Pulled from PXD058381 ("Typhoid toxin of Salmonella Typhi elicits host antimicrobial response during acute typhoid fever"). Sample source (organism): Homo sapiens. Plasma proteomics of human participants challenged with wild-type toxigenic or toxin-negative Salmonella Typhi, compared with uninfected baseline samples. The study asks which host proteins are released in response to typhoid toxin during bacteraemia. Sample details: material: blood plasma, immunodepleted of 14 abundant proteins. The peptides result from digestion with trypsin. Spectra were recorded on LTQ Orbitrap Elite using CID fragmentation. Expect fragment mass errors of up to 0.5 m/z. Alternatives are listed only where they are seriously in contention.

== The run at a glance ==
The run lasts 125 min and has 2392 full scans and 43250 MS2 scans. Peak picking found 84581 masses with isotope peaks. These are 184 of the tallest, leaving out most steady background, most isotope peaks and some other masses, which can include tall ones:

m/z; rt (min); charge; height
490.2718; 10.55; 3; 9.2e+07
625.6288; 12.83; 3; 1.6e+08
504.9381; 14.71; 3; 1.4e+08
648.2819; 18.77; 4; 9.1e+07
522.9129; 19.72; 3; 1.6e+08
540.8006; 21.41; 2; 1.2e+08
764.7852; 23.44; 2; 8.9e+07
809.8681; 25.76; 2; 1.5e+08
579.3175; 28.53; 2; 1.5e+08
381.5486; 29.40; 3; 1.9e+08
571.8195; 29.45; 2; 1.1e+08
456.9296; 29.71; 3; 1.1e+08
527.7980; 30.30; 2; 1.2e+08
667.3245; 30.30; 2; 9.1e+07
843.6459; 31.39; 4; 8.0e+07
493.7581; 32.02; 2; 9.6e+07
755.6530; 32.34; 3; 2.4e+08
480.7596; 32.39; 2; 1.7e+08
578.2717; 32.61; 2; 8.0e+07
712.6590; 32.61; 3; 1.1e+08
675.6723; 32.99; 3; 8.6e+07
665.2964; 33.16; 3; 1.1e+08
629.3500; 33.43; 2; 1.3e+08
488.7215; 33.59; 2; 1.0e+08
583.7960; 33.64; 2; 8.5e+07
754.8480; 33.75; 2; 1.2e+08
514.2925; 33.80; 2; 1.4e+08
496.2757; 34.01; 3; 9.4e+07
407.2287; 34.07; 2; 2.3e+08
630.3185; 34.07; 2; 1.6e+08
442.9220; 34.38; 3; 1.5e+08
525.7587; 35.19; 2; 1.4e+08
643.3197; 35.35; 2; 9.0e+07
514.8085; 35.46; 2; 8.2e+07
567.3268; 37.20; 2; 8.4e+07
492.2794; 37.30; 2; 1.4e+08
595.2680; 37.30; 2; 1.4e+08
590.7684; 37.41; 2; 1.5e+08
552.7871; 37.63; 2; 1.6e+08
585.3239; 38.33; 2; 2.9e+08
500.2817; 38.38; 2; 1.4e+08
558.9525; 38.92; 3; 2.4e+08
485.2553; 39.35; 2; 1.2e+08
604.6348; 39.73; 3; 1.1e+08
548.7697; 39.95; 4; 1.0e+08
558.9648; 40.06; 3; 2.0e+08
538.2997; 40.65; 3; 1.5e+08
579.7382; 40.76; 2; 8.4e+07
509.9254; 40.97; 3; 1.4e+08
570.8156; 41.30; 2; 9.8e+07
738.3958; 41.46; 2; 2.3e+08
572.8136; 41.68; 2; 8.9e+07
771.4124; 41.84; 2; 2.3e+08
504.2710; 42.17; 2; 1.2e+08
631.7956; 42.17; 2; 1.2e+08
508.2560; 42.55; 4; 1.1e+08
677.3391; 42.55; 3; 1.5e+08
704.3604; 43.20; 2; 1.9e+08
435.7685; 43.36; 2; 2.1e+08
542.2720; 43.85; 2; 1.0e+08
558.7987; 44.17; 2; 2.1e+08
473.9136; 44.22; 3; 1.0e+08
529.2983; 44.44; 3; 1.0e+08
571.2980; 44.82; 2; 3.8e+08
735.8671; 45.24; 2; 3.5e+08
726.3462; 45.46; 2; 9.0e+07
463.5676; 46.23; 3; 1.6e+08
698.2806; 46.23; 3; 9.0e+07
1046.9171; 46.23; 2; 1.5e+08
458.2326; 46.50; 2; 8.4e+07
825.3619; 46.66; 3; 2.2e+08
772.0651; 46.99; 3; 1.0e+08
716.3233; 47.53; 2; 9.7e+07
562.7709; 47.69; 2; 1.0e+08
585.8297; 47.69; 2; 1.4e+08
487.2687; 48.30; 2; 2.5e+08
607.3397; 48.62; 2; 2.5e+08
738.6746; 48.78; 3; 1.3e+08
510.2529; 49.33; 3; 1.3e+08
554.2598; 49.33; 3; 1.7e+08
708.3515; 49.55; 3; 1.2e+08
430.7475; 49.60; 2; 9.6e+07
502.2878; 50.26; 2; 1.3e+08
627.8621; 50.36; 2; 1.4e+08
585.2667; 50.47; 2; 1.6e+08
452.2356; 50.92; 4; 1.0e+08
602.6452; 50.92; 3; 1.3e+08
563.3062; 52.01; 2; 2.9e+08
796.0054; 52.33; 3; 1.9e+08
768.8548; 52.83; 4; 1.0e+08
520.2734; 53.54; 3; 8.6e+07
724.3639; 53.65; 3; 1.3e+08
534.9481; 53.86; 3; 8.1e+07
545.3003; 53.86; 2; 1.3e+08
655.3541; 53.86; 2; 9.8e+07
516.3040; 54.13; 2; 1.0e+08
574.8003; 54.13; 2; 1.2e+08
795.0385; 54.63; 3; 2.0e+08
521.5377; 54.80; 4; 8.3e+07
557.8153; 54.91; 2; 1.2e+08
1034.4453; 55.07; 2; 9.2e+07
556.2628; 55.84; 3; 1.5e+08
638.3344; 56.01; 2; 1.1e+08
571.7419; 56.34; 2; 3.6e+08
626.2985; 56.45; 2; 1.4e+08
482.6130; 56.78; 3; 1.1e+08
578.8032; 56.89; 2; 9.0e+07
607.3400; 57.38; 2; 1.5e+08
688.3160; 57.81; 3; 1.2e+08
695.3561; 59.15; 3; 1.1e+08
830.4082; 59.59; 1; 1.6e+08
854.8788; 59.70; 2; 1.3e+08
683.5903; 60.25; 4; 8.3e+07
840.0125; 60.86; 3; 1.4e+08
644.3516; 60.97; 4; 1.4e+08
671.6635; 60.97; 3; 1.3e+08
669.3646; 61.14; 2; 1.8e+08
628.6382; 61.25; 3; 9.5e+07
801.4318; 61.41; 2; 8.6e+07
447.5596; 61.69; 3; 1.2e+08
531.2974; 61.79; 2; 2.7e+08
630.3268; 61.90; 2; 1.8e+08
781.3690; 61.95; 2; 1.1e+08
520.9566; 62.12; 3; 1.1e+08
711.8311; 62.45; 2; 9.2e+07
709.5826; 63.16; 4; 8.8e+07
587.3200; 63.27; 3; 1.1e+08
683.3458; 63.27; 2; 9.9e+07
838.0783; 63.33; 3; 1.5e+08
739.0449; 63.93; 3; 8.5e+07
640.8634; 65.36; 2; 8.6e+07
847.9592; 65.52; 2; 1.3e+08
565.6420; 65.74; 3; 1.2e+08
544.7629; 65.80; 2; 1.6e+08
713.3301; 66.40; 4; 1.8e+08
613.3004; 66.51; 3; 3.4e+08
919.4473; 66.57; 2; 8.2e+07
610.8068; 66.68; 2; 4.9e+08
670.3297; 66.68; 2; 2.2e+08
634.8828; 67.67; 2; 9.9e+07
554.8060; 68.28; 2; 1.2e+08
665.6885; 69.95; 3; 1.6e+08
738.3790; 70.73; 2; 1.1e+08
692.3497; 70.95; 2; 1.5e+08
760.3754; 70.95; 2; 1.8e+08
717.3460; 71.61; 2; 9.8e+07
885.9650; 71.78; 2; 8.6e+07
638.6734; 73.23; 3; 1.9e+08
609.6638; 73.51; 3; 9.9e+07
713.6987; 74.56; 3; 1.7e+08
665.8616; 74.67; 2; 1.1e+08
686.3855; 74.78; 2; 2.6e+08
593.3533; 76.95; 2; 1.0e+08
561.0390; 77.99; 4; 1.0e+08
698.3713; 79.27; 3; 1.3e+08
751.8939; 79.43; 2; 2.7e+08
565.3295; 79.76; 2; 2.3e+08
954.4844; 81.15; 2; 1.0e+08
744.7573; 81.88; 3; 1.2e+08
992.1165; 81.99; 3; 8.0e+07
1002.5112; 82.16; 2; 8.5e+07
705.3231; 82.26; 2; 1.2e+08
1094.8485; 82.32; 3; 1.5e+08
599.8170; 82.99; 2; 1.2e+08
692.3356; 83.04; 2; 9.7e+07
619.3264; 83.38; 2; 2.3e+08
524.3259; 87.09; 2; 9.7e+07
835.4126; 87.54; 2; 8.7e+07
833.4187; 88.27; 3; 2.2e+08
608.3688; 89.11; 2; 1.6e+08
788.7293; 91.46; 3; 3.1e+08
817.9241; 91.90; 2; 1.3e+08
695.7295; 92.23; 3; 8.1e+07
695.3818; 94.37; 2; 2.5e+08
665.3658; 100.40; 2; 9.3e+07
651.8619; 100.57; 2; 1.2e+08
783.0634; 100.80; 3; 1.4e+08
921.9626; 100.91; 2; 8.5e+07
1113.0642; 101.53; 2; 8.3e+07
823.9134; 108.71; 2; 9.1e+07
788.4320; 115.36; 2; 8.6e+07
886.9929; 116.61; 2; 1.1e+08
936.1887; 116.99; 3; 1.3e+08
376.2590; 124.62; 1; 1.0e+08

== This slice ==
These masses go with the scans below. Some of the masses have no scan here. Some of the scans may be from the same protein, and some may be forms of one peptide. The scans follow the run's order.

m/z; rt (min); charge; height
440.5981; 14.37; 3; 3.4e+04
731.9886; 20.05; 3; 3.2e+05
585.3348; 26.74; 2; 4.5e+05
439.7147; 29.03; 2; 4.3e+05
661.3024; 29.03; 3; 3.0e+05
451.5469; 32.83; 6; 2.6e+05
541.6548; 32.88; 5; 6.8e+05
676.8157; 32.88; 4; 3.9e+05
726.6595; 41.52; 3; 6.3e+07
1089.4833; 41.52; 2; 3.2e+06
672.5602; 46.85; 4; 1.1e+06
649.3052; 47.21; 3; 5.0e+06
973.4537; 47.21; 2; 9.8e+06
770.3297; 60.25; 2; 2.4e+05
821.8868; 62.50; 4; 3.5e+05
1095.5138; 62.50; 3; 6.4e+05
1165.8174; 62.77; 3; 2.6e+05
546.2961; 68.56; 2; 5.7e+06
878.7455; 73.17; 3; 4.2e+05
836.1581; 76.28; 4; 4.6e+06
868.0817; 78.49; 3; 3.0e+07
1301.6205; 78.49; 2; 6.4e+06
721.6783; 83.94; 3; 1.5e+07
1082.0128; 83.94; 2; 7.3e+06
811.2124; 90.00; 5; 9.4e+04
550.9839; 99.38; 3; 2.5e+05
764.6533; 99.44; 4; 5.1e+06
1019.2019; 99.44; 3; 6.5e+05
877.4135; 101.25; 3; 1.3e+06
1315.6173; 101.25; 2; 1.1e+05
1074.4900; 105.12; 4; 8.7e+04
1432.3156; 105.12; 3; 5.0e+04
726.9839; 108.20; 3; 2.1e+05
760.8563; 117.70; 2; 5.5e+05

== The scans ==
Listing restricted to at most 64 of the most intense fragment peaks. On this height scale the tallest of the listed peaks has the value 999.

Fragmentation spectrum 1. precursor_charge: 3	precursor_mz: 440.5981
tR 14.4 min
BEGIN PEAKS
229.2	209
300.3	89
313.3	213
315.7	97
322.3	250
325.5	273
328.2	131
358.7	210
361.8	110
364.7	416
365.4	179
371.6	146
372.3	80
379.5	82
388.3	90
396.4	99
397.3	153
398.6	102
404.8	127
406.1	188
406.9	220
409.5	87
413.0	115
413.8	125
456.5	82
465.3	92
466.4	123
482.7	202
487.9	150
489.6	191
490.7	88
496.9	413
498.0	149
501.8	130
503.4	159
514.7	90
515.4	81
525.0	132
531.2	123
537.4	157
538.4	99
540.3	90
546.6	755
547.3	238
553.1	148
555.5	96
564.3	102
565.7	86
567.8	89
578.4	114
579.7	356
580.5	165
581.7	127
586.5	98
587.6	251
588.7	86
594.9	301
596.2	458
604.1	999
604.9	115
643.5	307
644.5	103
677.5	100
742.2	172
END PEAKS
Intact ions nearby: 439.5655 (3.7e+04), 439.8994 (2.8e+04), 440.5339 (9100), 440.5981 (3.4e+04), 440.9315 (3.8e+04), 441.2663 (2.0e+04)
Putative peptide: IDVHLVPDRKK (firm)
Protein: Complement factor H (CFH, P08603)
Labelled peaks:
229.2 b2+
300.3 a3+
322.3 y5++
328.2 b3+
364.7 y9+++
465.3 b4+
496.9 y8++
546.6 y9++ or y4+
578.4 b5+
587.6 b10++
604.1 y10++
643.5 y5+
644.5 y5+ isotope
677.5 b6+

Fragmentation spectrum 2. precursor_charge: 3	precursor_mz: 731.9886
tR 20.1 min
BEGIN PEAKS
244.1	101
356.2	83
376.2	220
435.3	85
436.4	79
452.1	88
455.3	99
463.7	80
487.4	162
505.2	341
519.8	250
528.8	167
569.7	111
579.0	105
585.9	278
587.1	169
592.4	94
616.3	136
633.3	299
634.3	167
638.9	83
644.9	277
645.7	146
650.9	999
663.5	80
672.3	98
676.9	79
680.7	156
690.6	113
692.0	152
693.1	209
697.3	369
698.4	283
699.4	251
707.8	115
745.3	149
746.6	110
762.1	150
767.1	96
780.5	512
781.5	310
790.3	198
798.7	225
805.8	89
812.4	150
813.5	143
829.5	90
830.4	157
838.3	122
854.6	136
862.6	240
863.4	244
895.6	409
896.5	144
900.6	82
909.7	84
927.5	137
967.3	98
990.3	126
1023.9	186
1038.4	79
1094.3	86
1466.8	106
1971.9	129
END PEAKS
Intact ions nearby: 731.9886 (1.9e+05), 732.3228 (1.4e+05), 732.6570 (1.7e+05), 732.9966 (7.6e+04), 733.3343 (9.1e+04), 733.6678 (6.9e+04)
Putative peptide: EMPPLRGGDDTSRM(ox)EEVGGSG at M+1 (speculative) or EM(ox)PPLRGGDDTSRMEEVGGSG at M+1 (speculative)
Protein: Putative heat shock protein HSP 90-alpha A5 (HSP90AA5P, Q58FG0), if the peptide is right
Labelled peaks (top candidate):
376.2 y5+
455.3 b4+
505.2 y6+
616.3 y7-H2O+
780.5 b14++
838.3 b8+
900.6 b16-H2O++
909.7 b16++ or y18-H2O++
967.3 y19++

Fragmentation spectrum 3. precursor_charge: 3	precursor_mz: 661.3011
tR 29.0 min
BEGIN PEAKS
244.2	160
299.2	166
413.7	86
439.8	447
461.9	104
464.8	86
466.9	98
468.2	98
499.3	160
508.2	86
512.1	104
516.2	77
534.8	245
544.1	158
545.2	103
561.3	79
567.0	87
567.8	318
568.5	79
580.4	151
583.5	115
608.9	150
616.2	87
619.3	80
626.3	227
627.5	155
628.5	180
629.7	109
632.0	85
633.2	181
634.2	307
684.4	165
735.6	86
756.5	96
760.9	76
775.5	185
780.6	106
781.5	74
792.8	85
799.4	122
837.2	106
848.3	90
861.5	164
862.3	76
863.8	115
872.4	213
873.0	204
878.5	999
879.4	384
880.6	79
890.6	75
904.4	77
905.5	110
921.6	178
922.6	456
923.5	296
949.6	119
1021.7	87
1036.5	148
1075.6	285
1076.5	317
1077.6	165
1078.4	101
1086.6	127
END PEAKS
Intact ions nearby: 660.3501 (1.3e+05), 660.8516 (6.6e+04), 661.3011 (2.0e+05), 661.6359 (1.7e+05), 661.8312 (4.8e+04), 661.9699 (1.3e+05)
Putative peptide: HTASAW(diox)LM(ox)SAPNSGPHNR (good)
Protein: N-acetylmuramoyl-L-alanine amidase (PGLYRP2, Q96PD5)
Labelled peaks:
439.8 y8++
468.2 b5+
508.2 b9-H2O++
580.4 y5+
799.4 b7+
837.2 y15++
861.5 y8-NH3+
862.3 y8-NH3+ isotope
872.4 y16++
878.5 y8+
879.4 y8+ isotope
904.4 b17++
922.6 y17++
949.6 y9+
1036.5 y10+

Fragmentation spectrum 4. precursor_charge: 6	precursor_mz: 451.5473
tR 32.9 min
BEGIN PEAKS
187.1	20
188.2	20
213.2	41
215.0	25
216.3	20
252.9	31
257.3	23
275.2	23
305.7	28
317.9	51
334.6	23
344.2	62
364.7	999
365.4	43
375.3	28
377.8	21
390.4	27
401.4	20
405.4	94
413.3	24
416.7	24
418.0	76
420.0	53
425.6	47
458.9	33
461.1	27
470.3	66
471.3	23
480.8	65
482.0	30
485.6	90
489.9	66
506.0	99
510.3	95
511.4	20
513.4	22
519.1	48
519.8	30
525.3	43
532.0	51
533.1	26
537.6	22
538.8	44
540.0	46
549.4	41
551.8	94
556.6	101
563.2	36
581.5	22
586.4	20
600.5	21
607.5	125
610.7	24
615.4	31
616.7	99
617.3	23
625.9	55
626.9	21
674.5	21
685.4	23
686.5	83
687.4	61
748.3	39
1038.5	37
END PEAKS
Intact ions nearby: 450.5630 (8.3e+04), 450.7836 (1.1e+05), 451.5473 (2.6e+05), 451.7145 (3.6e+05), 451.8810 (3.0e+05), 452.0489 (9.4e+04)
Putative peptide: C(cam)TLKPC(cam)DYPDIKHGGLYHENMR (firm)
Protein: Complement factor H (CFH, P08603)
Labelled peaks:
375.3 b3+
485.6 y12+++
510.3 y8++
549.4 y4+
556.6 y14+++
607.5 y10++
686.5 y5+
1038.5 b8+

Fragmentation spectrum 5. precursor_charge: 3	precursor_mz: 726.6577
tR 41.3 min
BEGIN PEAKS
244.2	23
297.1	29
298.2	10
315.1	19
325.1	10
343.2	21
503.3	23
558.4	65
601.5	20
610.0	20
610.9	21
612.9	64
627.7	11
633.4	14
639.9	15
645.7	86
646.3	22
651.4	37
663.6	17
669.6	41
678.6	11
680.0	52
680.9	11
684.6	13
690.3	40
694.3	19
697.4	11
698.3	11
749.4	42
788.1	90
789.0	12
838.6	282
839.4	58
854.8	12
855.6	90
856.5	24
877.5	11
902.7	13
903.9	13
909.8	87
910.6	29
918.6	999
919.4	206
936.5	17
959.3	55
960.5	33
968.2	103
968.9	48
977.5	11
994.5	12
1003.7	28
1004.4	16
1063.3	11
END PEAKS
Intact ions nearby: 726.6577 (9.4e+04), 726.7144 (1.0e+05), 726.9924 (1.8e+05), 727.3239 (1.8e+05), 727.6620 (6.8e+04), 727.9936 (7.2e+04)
Putative peptide: GDAVC(cam)TESGWRPLPSC(cam)EEK (firm)
Protein: Complement factor H (CFH, P08603)
Labelled peaks:
244.2 b3+
343.2 b4+
503.3 b5+
558.4 y9++
601.5 b11-H2O++
612.9 y15+++
645.7 y16+++
651.4 y10++
669.6 y17+++
680.0 y11++
749.4 y6+
788.1 y13++
838.6 y14++
909.8 y15-H2O++ or y15-NH3++
918.6 y15++
968.2 y16++
1003.7 y17++

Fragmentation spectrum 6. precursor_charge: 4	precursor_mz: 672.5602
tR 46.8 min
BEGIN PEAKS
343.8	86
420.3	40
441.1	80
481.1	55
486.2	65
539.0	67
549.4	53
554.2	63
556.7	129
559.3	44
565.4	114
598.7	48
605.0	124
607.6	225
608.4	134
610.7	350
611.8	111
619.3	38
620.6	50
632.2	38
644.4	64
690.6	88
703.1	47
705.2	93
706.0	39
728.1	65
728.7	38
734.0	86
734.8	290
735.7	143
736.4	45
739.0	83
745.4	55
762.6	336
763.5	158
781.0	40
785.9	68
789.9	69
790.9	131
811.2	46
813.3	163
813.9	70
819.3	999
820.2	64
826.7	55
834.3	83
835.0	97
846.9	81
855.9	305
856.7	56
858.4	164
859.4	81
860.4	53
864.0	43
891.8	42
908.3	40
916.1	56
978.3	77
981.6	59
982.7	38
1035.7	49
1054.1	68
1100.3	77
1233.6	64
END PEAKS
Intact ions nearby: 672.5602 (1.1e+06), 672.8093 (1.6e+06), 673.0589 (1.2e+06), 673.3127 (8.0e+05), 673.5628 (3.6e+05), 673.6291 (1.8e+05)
Putative peptide: C(pyrocam)TLKPC(cam)DYPDIKHGGLYHENMR (fair)
Protein: Complement factor H (CFH, P08603), if the peptide is right
Labelled peaks:
343.8 y5++
420.3 y3+
486.2 b4+
549.4 y4+
565.4 b5-H2O+
610.7 y15+++
728.1 y12++
734.8 y18+++
834.3 y14++
835.0 b14++
858.4 b7+
859.4 b7+ isotope
1233.6 b10+

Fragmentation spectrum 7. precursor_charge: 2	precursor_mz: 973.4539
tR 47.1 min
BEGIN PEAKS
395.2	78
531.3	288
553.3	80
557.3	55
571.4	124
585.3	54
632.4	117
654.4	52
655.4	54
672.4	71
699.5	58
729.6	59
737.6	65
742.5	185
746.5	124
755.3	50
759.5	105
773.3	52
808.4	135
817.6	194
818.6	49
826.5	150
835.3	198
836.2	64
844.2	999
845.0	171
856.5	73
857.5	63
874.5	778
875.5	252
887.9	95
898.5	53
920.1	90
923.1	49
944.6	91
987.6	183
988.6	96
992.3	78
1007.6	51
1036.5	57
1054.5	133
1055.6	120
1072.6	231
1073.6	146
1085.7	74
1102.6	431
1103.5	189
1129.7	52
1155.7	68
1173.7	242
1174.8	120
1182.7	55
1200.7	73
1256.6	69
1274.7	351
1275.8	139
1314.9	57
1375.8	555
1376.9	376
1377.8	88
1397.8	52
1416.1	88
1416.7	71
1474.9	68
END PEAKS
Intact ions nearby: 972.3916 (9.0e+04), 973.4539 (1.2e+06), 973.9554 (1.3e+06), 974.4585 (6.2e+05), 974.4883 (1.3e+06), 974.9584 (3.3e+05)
Putative peptide: DGSPDVTTADIGANTPDATK (firm)
Protein: N-acetylmuramoyl-L-alanine amidase (PGLYRP2, Q96PD5)
Labelled peaks:
531.3 y5+
553.3 b6-H2O+
571.4 b6+
632.4 y6+
654.4 b7-H2O+
672.4 b7+
746.5 y7+
755.3 b8-H2O+
773.3 b8+
817.6 y8+
818.6 y8+ isotope
826.5 b9-H2O+
844.2 y17++
856.5 y9-H2O+
874.5 y9+
875.5 y9+ isotope
987.6 y10+
988.6 y10+ isotope
1054.5 b11-H2O+
1072.6 b11+
1073.6 b11+ isotope
1085.7 y11-NH3+
1102.6 y11+
1103.5 y11+ isotope
1129.7 b12+
1155.7 y12-H2O+
1173.7 y12+
1174.8 y12+ isotope
1182.7 b13-H2O+
1200.7 b13+
1274.7 y13+
1275.8 y13+ isotope
1375.8 y14+
1376.9 y14+ isotope
1397.8 b15-H2O+
1474.9 y15+

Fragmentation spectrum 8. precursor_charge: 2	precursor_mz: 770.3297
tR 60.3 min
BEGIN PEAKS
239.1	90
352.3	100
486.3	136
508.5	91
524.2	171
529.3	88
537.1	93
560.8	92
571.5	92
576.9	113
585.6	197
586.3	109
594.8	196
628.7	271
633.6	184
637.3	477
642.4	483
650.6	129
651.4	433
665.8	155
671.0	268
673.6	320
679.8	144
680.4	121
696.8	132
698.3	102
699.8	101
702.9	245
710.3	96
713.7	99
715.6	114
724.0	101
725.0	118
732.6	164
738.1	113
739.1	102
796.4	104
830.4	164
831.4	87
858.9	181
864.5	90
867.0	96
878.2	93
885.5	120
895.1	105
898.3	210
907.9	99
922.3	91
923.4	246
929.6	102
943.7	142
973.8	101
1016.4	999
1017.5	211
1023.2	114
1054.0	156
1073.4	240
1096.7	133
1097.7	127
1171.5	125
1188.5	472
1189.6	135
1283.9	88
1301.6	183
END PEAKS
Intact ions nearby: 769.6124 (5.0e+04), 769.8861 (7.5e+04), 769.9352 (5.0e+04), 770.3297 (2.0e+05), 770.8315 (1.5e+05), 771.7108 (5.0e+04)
Putative peptide: YHQDTQGWGDIGY (firm)
Protein: N-acetylmuramoyl-L-alanine amidase (PGLYRP2, Q96PD5)
Labelled peaks:
239.1 y2+
524.2 y5+
642.4 b11-H2O++
651.4 b11++
679.8 b12++ or y12-H2O++
710.3 y6+
830.4 b7+
831.4 b7+ isotope
1016.4 b8+
1017.5 b8+ isotope
1073.4 b9+
1171.5 b10-NH3+
1188.5 b10+
1189.6 b10+ isotope
1301.6 b11+

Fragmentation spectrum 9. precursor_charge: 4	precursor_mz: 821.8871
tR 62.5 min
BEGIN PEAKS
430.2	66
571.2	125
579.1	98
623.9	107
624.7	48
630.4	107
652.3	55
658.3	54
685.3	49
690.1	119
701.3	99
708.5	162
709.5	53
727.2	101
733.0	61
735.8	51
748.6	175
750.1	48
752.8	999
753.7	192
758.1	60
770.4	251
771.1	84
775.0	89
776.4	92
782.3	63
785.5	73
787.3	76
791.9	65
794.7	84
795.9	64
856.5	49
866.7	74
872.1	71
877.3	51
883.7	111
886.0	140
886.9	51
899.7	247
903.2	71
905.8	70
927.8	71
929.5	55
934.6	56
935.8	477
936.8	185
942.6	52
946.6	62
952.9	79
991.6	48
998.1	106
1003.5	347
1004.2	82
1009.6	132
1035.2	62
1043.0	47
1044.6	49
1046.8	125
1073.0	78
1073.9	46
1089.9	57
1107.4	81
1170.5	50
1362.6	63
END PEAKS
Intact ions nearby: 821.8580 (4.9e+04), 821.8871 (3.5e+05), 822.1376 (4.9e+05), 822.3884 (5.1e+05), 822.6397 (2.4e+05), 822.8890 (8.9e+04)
Putative peptide: DGSPDVTTADIGANTPDATKGC(cam)PDVQASLPDAK (good)
Protein: N-acetylmuramoyl-L-alanine amidase (PGLYRP2, Q96PD5)
Labelled peaks:
430.2 y4+
571.2 b6+
630.4 y6+
701.3 y7+
708.5 b15++
776.4 y23+++
935.8 y18++
1003.5 y30-H2O+++ or y30-NH3+++
1009.6 y30+++
1043.0 y20++
1073.0 b22++
1107.4 y22++

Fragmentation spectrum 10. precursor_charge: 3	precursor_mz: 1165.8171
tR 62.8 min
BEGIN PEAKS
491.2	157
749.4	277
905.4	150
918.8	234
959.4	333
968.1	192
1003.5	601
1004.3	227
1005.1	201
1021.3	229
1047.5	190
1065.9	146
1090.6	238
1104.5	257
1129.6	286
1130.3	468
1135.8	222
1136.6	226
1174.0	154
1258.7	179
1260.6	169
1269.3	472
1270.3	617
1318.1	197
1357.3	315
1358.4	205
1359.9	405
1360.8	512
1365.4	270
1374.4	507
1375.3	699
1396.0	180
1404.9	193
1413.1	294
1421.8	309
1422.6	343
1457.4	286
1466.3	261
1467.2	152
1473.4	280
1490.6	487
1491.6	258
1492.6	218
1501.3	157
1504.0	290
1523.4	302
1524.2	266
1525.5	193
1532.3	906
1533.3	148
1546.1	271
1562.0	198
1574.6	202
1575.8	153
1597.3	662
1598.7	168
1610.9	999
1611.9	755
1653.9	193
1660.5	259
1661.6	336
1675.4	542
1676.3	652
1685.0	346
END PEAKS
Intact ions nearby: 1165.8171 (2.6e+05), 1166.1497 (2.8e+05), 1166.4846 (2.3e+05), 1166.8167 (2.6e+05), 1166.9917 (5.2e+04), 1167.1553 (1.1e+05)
Compared with scan 5, the neutral mass is about 1317.48 Da heavier. Recurring here: that scan's y6+, y15++, y16++ and y17++. Shifted by that mass: scan 5's b4+ to 1660.5 (b14+ here).
Putative peptide: (fo)-C(cam)NMGYEYSERGDAVC(cam)TESGWRPLPSC(cam)EEK (good)
Protein: Complement factor H (CFH, P08603)
Labelled peaks:
491.2 b4+
749.4 y6+
918.8 y15++
959.4 y8+
968.1 y16++
1003.5 y17++
1269.3 b21++
1357.3 y23++
1374.4 b23++
1375.3 b11+
1421.8 y24++
1422.6 b24++
1466.3 b25++
1473.4 b12-NH3+
1490.6 b12+
1491.6 b12+ isotope
1546.1 b26++
1574.6 y13+
1575.8 y13+ isotope
1597.3 y27++
1610.9 b27++
1660.5 b14+
1675.4 b28++

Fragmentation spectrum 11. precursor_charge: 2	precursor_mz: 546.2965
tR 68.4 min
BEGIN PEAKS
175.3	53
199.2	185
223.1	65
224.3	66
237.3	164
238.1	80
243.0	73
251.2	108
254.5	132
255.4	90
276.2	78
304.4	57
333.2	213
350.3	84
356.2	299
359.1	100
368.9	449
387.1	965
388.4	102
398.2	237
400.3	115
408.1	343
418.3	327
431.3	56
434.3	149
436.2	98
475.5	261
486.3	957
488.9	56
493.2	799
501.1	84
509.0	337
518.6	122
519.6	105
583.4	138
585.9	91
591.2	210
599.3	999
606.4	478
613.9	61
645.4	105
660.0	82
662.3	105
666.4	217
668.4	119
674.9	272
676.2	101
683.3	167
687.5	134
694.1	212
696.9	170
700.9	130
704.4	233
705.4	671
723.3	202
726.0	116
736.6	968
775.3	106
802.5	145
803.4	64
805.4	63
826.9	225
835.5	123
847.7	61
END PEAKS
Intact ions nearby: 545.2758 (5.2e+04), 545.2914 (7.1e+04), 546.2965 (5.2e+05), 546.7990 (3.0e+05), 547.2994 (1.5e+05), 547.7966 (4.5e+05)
Putative peptide: (fo)-IDVHLVPDR (good)
Protein: Complement factor H (CFH, P08603)
Labelled peaks:
356.2 b3+
368.9 y6++
387.1 y3+
418.3 y7++
486.3 y4+
493.2 b4+
599.3 y5+
606.4 b5+
705.4 b6+
736.6 y6+
802.5 b7+
803.4 b7+ isotope
835.5 y7+

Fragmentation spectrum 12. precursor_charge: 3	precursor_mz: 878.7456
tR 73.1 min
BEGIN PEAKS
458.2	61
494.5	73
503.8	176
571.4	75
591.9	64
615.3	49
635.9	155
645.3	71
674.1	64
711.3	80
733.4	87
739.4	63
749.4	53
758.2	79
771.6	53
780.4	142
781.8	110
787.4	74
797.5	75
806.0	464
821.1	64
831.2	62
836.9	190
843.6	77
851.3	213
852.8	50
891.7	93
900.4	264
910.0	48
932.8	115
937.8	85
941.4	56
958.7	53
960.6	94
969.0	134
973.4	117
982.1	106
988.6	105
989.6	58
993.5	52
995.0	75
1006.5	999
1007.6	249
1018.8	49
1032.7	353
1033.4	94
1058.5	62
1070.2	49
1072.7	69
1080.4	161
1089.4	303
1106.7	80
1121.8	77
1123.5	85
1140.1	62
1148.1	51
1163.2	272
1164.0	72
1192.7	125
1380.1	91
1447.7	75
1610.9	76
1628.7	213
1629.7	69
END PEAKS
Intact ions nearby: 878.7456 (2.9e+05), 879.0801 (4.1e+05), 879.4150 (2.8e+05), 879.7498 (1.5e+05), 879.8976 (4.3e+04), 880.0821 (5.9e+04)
Putative peptide: NTEILTGSW(diox)SDQTYPEGTQAIYK (speculative)
Protein: Complement factor H (CFH, P08603), if the peptide is right
Labelled peaks:
458.2 b4+
494.5 y4+
503.8 y9++
571.4 b5+
635.9 y11++
711.3 b7-H2O+
733.4 b13++
780.4 y7+
806.0 b14-H2O++
910.0 y15++
982.1 y17++
988.6 y9-H2O+
1006.5 y9+
1007.6 y9+ isotope
1032.7 y18++
1089.4 y19++
1106.7 b20++
1163.2 b21++
1447.7 b13-H2O+
1628.7 b14+
1629.7 b14+ isotope

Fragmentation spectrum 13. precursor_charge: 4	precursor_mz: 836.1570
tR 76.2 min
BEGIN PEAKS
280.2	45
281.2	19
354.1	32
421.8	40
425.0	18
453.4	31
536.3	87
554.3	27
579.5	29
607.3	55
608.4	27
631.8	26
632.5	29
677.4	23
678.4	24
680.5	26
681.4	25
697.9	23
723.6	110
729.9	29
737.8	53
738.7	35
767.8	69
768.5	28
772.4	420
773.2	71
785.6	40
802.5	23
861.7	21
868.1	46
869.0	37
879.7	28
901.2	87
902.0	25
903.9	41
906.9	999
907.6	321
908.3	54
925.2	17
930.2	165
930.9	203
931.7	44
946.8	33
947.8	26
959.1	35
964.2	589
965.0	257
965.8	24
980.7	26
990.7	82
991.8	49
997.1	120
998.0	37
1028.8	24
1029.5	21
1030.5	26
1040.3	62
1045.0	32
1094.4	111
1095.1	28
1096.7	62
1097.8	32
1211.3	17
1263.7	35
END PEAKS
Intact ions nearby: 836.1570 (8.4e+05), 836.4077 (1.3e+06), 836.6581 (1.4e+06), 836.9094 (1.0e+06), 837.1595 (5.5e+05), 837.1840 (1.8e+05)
Putative peptide: C(pyrocam)LPVTAPENGKIVSSAMEPDREYHFGQAVR (fair)
Protein: Complement factor H (CFH, P08603), if the peptide is right
Labelled peaks:
354.1 b3+
453.4 b4+
536.3 b5-H2O+
554.3 b5+
607.3 b6-H2O+
608.4 b6-H2O+ isotope
677.4 y6+
906.9 y24+++
930.2 y25+++
964.2 y26+++
990.7 y17++
997.1 y27+++
1096.7 y19++
1263.7 b12+

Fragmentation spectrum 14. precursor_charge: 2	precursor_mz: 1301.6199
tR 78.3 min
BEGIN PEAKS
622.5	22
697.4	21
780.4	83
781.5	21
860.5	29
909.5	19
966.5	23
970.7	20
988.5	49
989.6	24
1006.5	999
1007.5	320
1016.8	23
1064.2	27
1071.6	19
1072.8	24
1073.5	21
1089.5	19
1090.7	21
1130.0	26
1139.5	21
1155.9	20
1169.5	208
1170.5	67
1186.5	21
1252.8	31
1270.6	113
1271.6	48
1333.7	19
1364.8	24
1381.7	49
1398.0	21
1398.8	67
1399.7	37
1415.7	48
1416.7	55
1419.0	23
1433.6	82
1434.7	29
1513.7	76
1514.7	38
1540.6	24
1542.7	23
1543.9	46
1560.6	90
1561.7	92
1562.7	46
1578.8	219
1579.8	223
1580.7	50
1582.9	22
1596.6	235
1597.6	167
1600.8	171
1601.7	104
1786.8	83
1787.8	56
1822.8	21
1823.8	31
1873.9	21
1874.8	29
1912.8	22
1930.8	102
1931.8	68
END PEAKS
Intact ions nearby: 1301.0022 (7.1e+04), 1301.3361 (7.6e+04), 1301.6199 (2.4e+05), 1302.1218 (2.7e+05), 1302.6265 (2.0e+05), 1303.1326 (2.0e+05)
Putative peptide: NTEILTGSWSDQTYPEGTQAIYK (firm)
Protein: Complement factor H (CFH, P08603)
Labelled peaks:
622.5 y5+
780.4 y7+
781.5 y7+ isotope
909.5 y8+
988.5 y9-H2O+
1006.5 y9+
1007.5 y9+ isotope
1071.6 b10-H2O+
1089.5 b10+
1169.5 y10+
1170.5 y10+ isotope
1186.5 b11-H2O+
1270.6 y11+
1271.6 y11+ isotope
1381.7 y12-NH3+
1398.8 y12+
1399.7 y12+ isotope
1415.7 b13-H2O+
1416.7 b13-NH3+
1433.6 b13+
1434.7 b13+ isotope
1513.7 y13+
1514.7 y13+ isotope
1578.8 b14-H2O+
1579.8 b14-H2O+ isotope
1596.6 b14+
1597.6 b14+ isotope
1600.8 y14+
1601.7 y14+ isotope
1786.8 y15+
1787.8 y15+ isotope
1822.8 b16+
1873.9 y16+
1874.8 y16+ isotope
1912.8 y17-H2O+
1930.8 y17+
1931.8 y17+ isotope

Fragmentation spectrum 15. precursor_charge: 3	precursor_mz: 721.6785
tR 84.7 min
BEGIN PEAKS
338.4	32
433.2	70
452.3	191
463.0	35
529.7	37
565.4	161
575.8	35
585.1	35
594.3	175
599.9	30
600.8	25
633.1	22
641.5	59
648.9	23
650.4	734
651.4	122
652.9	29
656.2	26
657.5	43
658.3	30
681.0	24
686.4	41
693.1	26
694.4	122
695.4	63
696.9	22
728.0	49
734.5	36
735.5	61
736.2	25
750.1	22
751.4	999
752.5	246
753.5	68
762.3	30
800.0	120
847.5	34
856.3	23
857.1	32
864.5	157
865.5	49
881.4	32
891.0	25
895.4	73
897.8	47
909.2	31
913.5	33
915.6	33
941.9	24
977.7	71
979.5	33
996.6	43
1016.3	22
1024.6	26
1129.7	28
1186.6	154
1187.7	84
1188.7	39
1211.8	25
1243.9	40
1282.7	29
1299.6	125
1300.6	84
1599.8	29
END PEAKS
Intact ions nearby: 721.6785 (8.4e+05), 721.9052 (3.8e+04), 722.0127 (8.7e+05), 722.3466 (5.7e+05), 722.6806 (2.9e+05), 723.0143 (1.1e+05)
Putative peptide: AVYTC(cam)NEGYQLLGEINYR (firm)
Protein: Complement factor H (CFH, P08603)
Labelled peaks:
452.3 y3+
565.4 y4+
641.5 b11-H2O++
650.4 b11++
694.4 y5+
695.4 y5+ isotope
728.0 y12++
735.5 b13++
751.4 y6+
752.5 y6+ isotope
800.0 b14++
864.5 y7+
865.5 y7+ isotope
895.4 b8+
913.5 b16++
915.6 y15++
977.7 y8+
1186.6 b10+
1187.7 b10+ isotope
1299.6 b11+
1300.6 b11+ isotope

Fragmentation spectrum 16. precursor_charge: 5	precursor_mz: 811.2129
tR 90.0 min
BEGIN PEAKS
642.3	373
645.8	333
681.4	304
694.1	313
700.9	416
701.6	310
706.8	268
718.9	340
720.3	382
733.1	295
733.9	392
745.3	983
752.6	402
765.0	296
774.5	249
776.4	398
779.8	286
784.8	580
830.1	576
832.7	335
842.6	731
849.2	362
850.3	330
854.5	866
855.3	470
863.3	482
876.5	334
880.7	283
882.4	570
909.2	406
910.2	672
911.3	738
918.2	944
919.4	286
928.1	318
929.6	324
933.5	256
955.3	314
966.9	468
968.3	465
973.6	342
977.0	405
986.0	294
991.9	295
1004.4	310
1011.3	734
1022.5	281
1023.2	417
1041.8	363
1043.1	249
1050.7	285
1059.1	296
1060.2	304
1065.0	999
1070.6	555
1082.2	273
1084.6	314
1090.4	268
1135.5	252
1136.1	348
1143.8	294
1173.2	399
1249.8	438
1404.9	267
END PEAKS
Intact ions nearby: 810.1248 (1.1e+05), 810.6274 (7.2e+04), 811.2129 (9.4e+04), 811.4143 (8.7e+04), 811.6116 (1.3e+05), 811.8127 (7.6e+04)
Putative peptide: VGEVLKFSC(cam)KPGFTIVGPNSVQC(cam)YHFGLSPDLPIC(cam)K at M+1 (fair)
Protein: Complement factor H (CFH, P08603), if the peptide is right
Labelled peaks:
745.3 y6+
842.6 y7+
929.6 y8+
1050.7 b20-H2O++
1173.2 b22++

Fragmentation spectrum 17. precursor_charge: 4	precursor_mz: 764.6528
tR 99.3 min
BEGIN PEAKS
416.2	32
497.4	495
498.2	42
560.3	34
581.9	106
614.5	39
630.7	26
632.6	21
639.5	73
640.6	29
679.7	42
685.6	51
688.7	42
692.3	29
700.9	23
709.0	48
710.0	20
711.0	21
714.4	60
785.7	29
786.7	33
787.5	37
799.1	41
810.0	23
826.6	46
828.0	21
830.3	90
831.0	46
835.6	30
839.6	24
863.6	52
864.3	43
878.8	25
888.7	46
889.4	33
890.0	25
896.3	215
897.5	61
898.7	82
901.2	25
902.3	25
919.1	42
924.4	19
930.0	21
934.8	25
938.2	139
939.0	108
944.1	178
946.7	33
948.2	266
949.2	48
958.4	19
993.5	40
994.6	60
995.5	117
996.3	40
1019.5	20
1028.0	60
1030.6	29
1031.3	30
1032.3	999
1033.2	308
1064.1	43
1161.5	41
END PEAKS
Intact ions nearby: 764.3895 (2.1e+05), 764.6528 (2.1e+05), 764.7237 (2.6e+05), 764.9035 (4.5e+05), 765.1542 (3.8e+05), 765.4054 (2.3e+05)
Putative peptide: LLQLPLGFLYVHHTYVPAPPC(cam)TDFTR (firm)
Protein: N-acetylmuramoyl-L-alanine amidase (PGLYRP2, Q96PD5)
Labelled peaks:
497.4 y8++
896.3 y7+
897.5 y7+ isotope
898.7 b15++
944.1 y24+++
948.2 b16++
995.5 b9+
1032.3 b18++
1161.5 y10+

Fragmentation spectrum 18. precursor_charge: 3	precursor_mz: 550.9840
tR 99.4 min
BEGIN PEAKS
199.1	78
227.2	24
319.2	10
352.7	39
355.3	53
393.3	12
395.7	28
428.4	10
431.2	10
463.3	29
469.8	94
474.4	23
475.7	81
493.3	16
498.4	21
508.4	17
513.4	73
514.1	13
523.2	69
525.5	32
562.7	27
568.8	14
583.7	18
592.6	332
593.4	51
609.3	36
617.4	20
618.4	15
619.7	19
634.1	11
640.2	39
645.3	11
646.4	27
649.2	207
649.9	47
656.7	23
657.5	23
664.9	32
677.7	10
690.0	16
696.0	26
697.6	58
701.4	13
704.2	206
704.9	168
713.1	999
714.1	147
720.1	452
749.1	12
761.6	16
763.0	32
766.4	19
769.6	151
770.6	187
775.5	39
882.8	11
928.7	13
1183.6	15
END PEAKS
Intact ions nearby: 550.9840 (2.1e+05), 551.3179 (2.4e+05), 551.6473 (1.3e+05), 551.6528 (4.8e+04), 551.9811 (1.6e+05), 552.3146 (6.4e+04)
Putative peptide: LLQLPLGFLYVHHT (firm)
Protein: N-acetylmuramoyl-L-alanine amidase (PGLYRP2, Q96PD5)
Labelled peaks:
199.1 a2+
227.2 b2+
355.3 b3+
469.8 y12-H2O+++
475.7 y12+++
498.4 b9++
513.4 y13+++
592.6 y10++
649.2 y11++
704.2 y12-H2O++ or y12-NH3++
713.1 y12++
769.6 y13++ or y6+
1183.6 y10+

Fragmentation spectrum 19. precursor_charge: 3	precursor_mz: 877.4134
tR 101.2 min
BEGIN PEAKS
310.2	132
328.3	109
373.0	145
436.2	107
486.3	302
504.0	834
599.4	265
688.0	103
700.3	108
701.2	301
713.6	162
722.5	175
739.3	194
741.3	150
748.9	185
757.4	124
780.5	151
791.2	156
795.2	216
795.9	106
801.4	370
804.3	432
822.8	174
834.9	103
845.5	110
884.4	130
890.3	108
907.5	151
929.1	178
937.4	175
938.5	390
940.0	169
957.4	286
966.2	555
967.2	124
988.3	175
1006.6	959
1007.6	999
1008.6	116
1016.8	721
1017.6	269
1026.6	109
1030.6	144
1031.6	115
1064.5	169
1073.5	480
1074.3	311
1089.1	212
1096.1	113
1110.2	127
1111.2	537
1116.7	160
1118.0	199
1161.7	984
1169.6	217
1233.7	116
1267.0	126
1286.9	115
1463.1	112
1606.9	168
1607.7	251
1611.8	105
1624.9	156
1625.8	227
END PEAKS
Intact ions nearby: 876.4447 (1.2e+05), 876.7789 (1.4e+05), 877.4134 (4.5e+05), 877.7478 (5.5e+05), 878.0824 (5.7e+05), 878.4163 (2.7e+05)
Putative peptide: (fo)-NTEILTGSWSDQTYPEGTQAIYK (tentative)
Protein: Complement factor H (CFH, P08603), if the peptide is right
Labelled peaks:
310.2 y2+
486.3 b4+
504.0 y9++
599.4 b5+
700.3 y12++ or b6+
722.5 b13-H2O++
739.3 b7-H2O+
757.4 b7+ or y13++
780.5 y7+
804.3 b14-H2O++
937.4 y16++
966.2 y17++
1006.6 y9+
1007.6 y18-H2O++
1016.8 y18++
1030.6 b9+
1031.6 b9+ isotope
1073.5 y19++
1169.6 y10+
1233.7 b22-H2O++
1624.9 b14+

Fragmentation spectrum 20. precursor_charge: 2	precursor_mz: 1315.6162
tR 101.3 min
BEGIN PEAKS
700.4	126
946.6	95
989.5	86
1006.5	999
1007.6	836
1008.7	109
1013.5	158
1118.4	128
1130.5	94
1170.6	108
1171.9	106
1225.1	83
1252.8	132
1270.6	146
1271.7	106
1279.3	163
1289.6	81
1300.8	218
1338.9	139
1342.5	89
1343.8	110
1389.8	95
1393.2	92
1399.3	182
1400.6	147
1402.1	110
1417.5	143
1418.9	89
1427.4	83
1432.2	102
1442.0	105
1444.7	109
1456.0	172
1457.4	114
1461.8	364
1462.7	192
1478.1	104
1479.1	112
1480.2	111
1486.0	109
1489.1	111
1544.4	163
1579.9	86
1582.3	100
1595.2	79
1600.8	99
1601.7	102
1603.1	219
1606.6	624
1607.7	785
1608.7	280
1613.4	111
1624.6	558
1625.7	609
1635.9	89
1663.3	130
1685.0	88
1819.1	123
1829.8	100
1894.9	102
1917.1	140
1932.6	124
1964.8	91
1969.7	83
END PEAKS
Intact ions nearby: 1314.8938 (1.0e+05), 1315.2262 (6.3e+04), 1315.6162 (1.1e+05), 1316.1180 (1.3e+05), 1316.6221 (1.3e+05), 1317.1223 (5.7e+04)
Putative peptide: (fo)-NTEILTGSWSDQTYPEGTQAIYK (speculative)
Protein: Complement factor H (CFH, P08603), if the peptide is right
Labelled peaks:
700.4 b6+
989.5 y9-NH3+
1006.5 y9+
1013.5 b9-NH3+
1270.6 y11+
1271.7 y11+ isotope
1342.5 b12-H2O+
1444.7 b13-NH3+
1461.8 b13+
1462.7 b13+ isotope
1600.8 y14+
1601.7 y14+ isotope
1606.6 b14-H2O+
1607.7 b14-NH3+
1608.7 b14-NH3+ isotope
1624.6 b14+
1625.7 b14+ isotope

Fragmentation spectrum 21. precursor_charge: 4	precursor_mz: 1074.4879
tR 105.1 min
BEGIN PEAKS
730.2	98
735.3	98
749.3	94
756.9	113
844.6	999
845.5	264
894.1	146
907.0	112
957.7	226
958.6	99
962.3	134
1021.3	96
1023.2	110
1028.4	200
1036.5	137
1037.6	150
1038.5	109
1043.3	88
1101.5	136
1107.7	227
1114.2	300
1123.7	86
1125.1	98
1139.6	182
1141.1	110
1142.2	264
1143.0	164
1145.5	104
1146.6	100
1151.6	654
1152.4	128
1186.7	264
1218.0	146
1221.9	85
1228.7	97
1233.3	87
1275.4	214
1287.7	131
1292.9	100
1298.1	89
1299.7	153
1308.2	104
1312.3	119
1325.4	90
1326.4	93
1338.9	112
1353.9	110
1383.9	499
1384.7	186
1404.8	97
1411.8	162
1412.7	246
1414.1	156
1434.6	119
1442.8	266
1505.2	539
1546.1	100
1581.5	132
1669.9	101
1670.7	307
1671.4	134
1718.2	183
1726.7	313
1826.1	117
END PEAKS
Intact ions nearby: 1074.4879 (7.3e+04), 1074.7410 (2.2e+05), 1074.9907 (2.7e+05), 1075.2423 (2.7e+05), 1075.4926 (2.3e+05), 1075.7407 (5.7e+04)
Putative peptide: AVYTC(cam)NEGYQLLGEINYREC(cam)DTDGWTNDIPIC(cam)EVVK (good)
Protein: Complement factor H (CFH, P08603)
Labelled peaks:
844.6 y7+
845.5 y7+ isotope
957.7 y8+
958.6 y8+ isotope
1186.7 y10+
1275.4 b21++
1287.7 y11+
1292.9 y21++
1299.7 b11+
1411.8 b24++
1412.7 b12+
1414.1 y23++
1669.9 b28++

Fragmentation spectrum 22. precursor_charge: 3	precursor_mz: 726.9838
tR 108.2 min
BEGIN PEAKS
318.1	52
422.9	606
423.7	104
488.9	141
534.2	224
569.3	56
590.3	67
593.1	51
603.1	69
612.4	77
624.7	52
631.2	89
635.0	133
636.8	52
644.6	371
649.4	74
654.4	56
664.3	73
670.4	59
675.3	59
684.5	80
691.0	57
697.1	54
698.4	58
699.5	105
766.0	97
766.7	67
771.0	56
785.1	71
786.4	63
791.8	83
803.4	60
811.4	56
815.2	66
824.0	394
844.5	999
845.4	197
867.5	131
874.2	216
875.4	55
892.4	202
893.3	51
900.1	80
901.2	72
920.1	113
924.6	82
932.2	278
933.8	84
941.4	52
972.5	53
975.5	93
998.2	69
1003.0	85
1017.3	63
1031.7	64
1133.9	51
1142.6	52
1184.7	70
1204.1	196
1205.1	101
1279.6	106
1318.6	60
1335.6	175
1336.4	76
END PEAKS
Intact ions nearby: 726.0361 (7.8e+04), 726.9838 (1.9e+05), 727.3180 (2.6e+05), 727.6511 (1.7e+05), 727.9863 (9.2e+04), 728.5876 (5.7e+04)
Putative peptide: (fo)-EC(cam)DTDGWTNDIPIC(cam)EVVK (tentative)
Protein: Complement factor H (CFH, P08603), if the peptide is right
Labelled peaks:
318.1 b2+
422.9 y7++
534.2 b4+
631.2 b5-H2O+
644.6 y11++
649.4 b5+
766.0 y13++
844.5 y7+
845.4 y7+ isotope
874.2 y15++
892.4 b7+
893.3 b7+ isotope
975.5 b8-H2O+
1335.6 b11+
1336.4 b11+ isotope

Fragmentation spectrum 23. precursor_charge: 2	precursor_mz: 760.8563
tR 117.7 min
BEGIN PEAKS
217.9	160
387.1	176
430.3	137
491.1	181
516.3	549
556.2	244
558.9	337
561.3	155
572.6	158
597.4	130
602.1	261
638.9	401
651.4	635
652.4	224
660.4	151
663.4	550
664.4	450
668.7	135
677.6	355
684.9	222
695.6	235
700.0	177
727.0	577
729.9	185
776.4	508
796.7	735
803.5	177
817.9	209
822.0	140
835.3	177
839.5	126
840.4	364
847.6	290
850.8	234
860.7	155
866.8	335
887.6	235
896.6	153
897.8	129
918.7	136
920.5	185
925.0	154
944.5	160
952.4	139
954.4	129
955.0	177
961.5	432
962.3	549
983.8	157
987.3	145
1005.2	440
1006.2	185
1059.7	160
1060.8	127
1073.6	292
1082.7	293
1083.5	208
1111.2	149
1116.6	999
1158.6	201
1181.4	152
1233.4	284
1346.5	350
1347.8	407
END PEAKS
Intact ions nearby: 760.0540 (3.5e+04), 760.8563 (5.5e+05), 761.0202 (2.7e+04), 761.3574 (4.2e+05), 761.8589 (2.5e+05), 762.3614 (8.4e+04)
Putative peptide: (fo)-TDC(cam)PGDALFDLLR (fair) or T(fo)DC(cam)PGDALFDLLR (speculative)
Protein: N-acetylmuramoyl-L-alanine amidase (PGLYRP2, Q96PD5)
Labelled peaks (top candidate):
387.1 b3-H2O+
516.3 y4+
558.9 y10++
638.9 y11++
663.4 y5+
776.4 y6+
847.6 y7+
944.5 y8-H2O+
962.3 y8+
987.3 b9-H2O+
1005.2 b9+
1006.2 b9+ isotope
1116.6 y10+
1233.4 b11+
1346.5 b12+

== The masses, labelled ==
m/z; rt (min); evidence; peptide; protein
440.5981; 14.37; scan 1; IDVHLVPDRKK; CFH
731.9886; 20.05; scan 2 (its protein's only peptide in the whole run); EMPPLRGGDDTSRM(ox)EEVGGSG at M+1 (only a guess); HSP90AA5P, if the peptide is right (rests on one peptide)
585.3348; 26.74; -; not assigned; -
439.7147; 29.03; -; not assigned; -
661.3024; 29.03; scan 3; HTASAW(diox)LM(ox)SAPNSGPHNR; PGLYRP2
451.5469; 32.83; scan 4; C(cam)TLKPC(cam)DYPDIKHGGLYHENMR; CFH
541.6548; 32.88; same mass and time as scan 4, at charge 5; C(cam)TLKPC(cam)DYPDIKHGGLYHENMR; CFH
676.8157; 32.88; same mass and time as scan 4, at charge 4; C(cam)TLKPC(cam)DYPDIKHGGLYHENMR; CFH
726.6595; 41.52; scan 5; GDAVC(cam)TESGWRPLPSC(cam)EEK; CFH
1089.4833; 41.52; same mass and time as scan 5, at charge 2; GDAVC(cam)TESGWRPLPSC(cam)EEK; CFH
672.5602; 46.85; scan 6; C(pyrocam)TLKPC(cam)DYPDIKHGGLYHENMR (uncertain); CFH, if the peptide is right
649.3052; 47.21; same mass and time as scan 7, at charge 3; DGSPDVTTADIGANTPDATK; PGLYRP2
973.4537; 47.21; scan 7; DGSPDVTTADIGANTPDATK; PGLYRP2
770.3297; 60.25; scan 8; YHQDTQGWGDIGY; PGLYRP2
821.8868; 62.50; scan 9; DGSPDVTTADIGANTPDATKGC(cam)PDVQASLPDAK; PGLYRP2
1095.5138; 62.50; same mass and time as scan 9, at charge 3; DGSPDVTTADIGANTPDATKGC(cam)PDVQASLPDAK; PGLYRP2
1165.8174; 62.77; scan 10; (fo)-C(cam)NMGYEYSERGDAVC(cam)TESGWRPLPSC(cam)EEK; CFH
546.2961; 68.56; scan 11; (fo)-IDVHLVPDR; CFH
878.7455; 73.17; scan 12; NTEILTGSW(diox)SDQTYPEGTQAIYK (only a guess); CFH, if the peptide is right
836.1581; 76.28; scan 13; C(pyrocam)LPVTAPENGKIVSSAMEPDREYHFGQAVR (uncertain); CFH, if the peptide is right
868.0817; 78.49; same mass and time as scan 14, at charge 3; NTEILTGSWSDQTYPEGTQAIYK; CFH
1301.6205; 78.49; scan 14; NTEILTGSWSDQTYPEGTQAIYK; CFH
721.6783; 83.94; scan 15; AVYTC(cam)NEGYQLLGEINYR; CFH
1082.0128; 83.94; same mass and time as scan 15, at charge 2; AVYTC(cam)NEGYQLLGEINYR; CFH
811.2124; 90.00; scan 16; VGEVLKFSC(cam)KPGFTIVGPNSVQC(cam)YHFGLSPDLPIC(cam)K at M+1 (uncertain); CFH, if the peptide is right
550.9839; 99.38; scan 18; LLQLPLGFLYVHHT; PGLYRP2
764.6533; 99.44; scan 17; LLQLPLGFLYVHHTYVPAPPC(cam)TDFTR; PGLYRP2
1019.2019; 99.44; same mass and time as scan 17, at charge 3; LLQLPLGFLYVHHTYVPAPPC(cam)TDFTR; PGLYRP2
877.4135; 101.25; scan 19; (fo)-NTEILTGSWSDQTYPEGTQAIYK (only a guess); CFH, if the peptide is right
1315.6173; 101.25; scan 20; (fo)-NTEILTGSWSDQTYPEGTQAIYK (only a guess); CFH, if the peptide is right
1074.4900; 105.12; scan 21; AVYTC(cam)NEGYQLLGEINYREC(cam)DTDGWTNDIPIC(cam)EVVK; CFH
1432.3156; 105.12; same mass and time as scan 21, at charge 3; AVYTC(cam)NEGYQLLGEINYREC(cam)DTDGWTNDIPIC(cam)EVVK; CFH
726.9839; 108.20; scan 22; (fo)-EC(cam)DTDGWTNDIPIC(cam)EVVK (only a guess); CFH, if the peptide is right
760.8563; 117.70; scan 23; (fo)-TDC(cam)PGDALFDLLR (site uncertain); PGLYRP2

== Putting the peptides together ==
- Scans 1, 4, 5, 10, 11, 14, 15 and 21: 8 peptides of Complement factor H (CFH, P08603). These scans cover residues 29-51, 110-145, 237-265, 320-341 and 574-584 of its 1231 residues. Scans 6, 12, 13, 16, 19, 20 and 22 may belong here too.
- Scans 3, 7, 8, 9, 17, 18 and 23: 7 peptides of N-acetylmuramoyl-L-alanine amidase (PGLYRP2, Q96PD5). These scans cover residues 48-65, 175-207, 399-424, 435-447 and 528-540 of its 576 residues.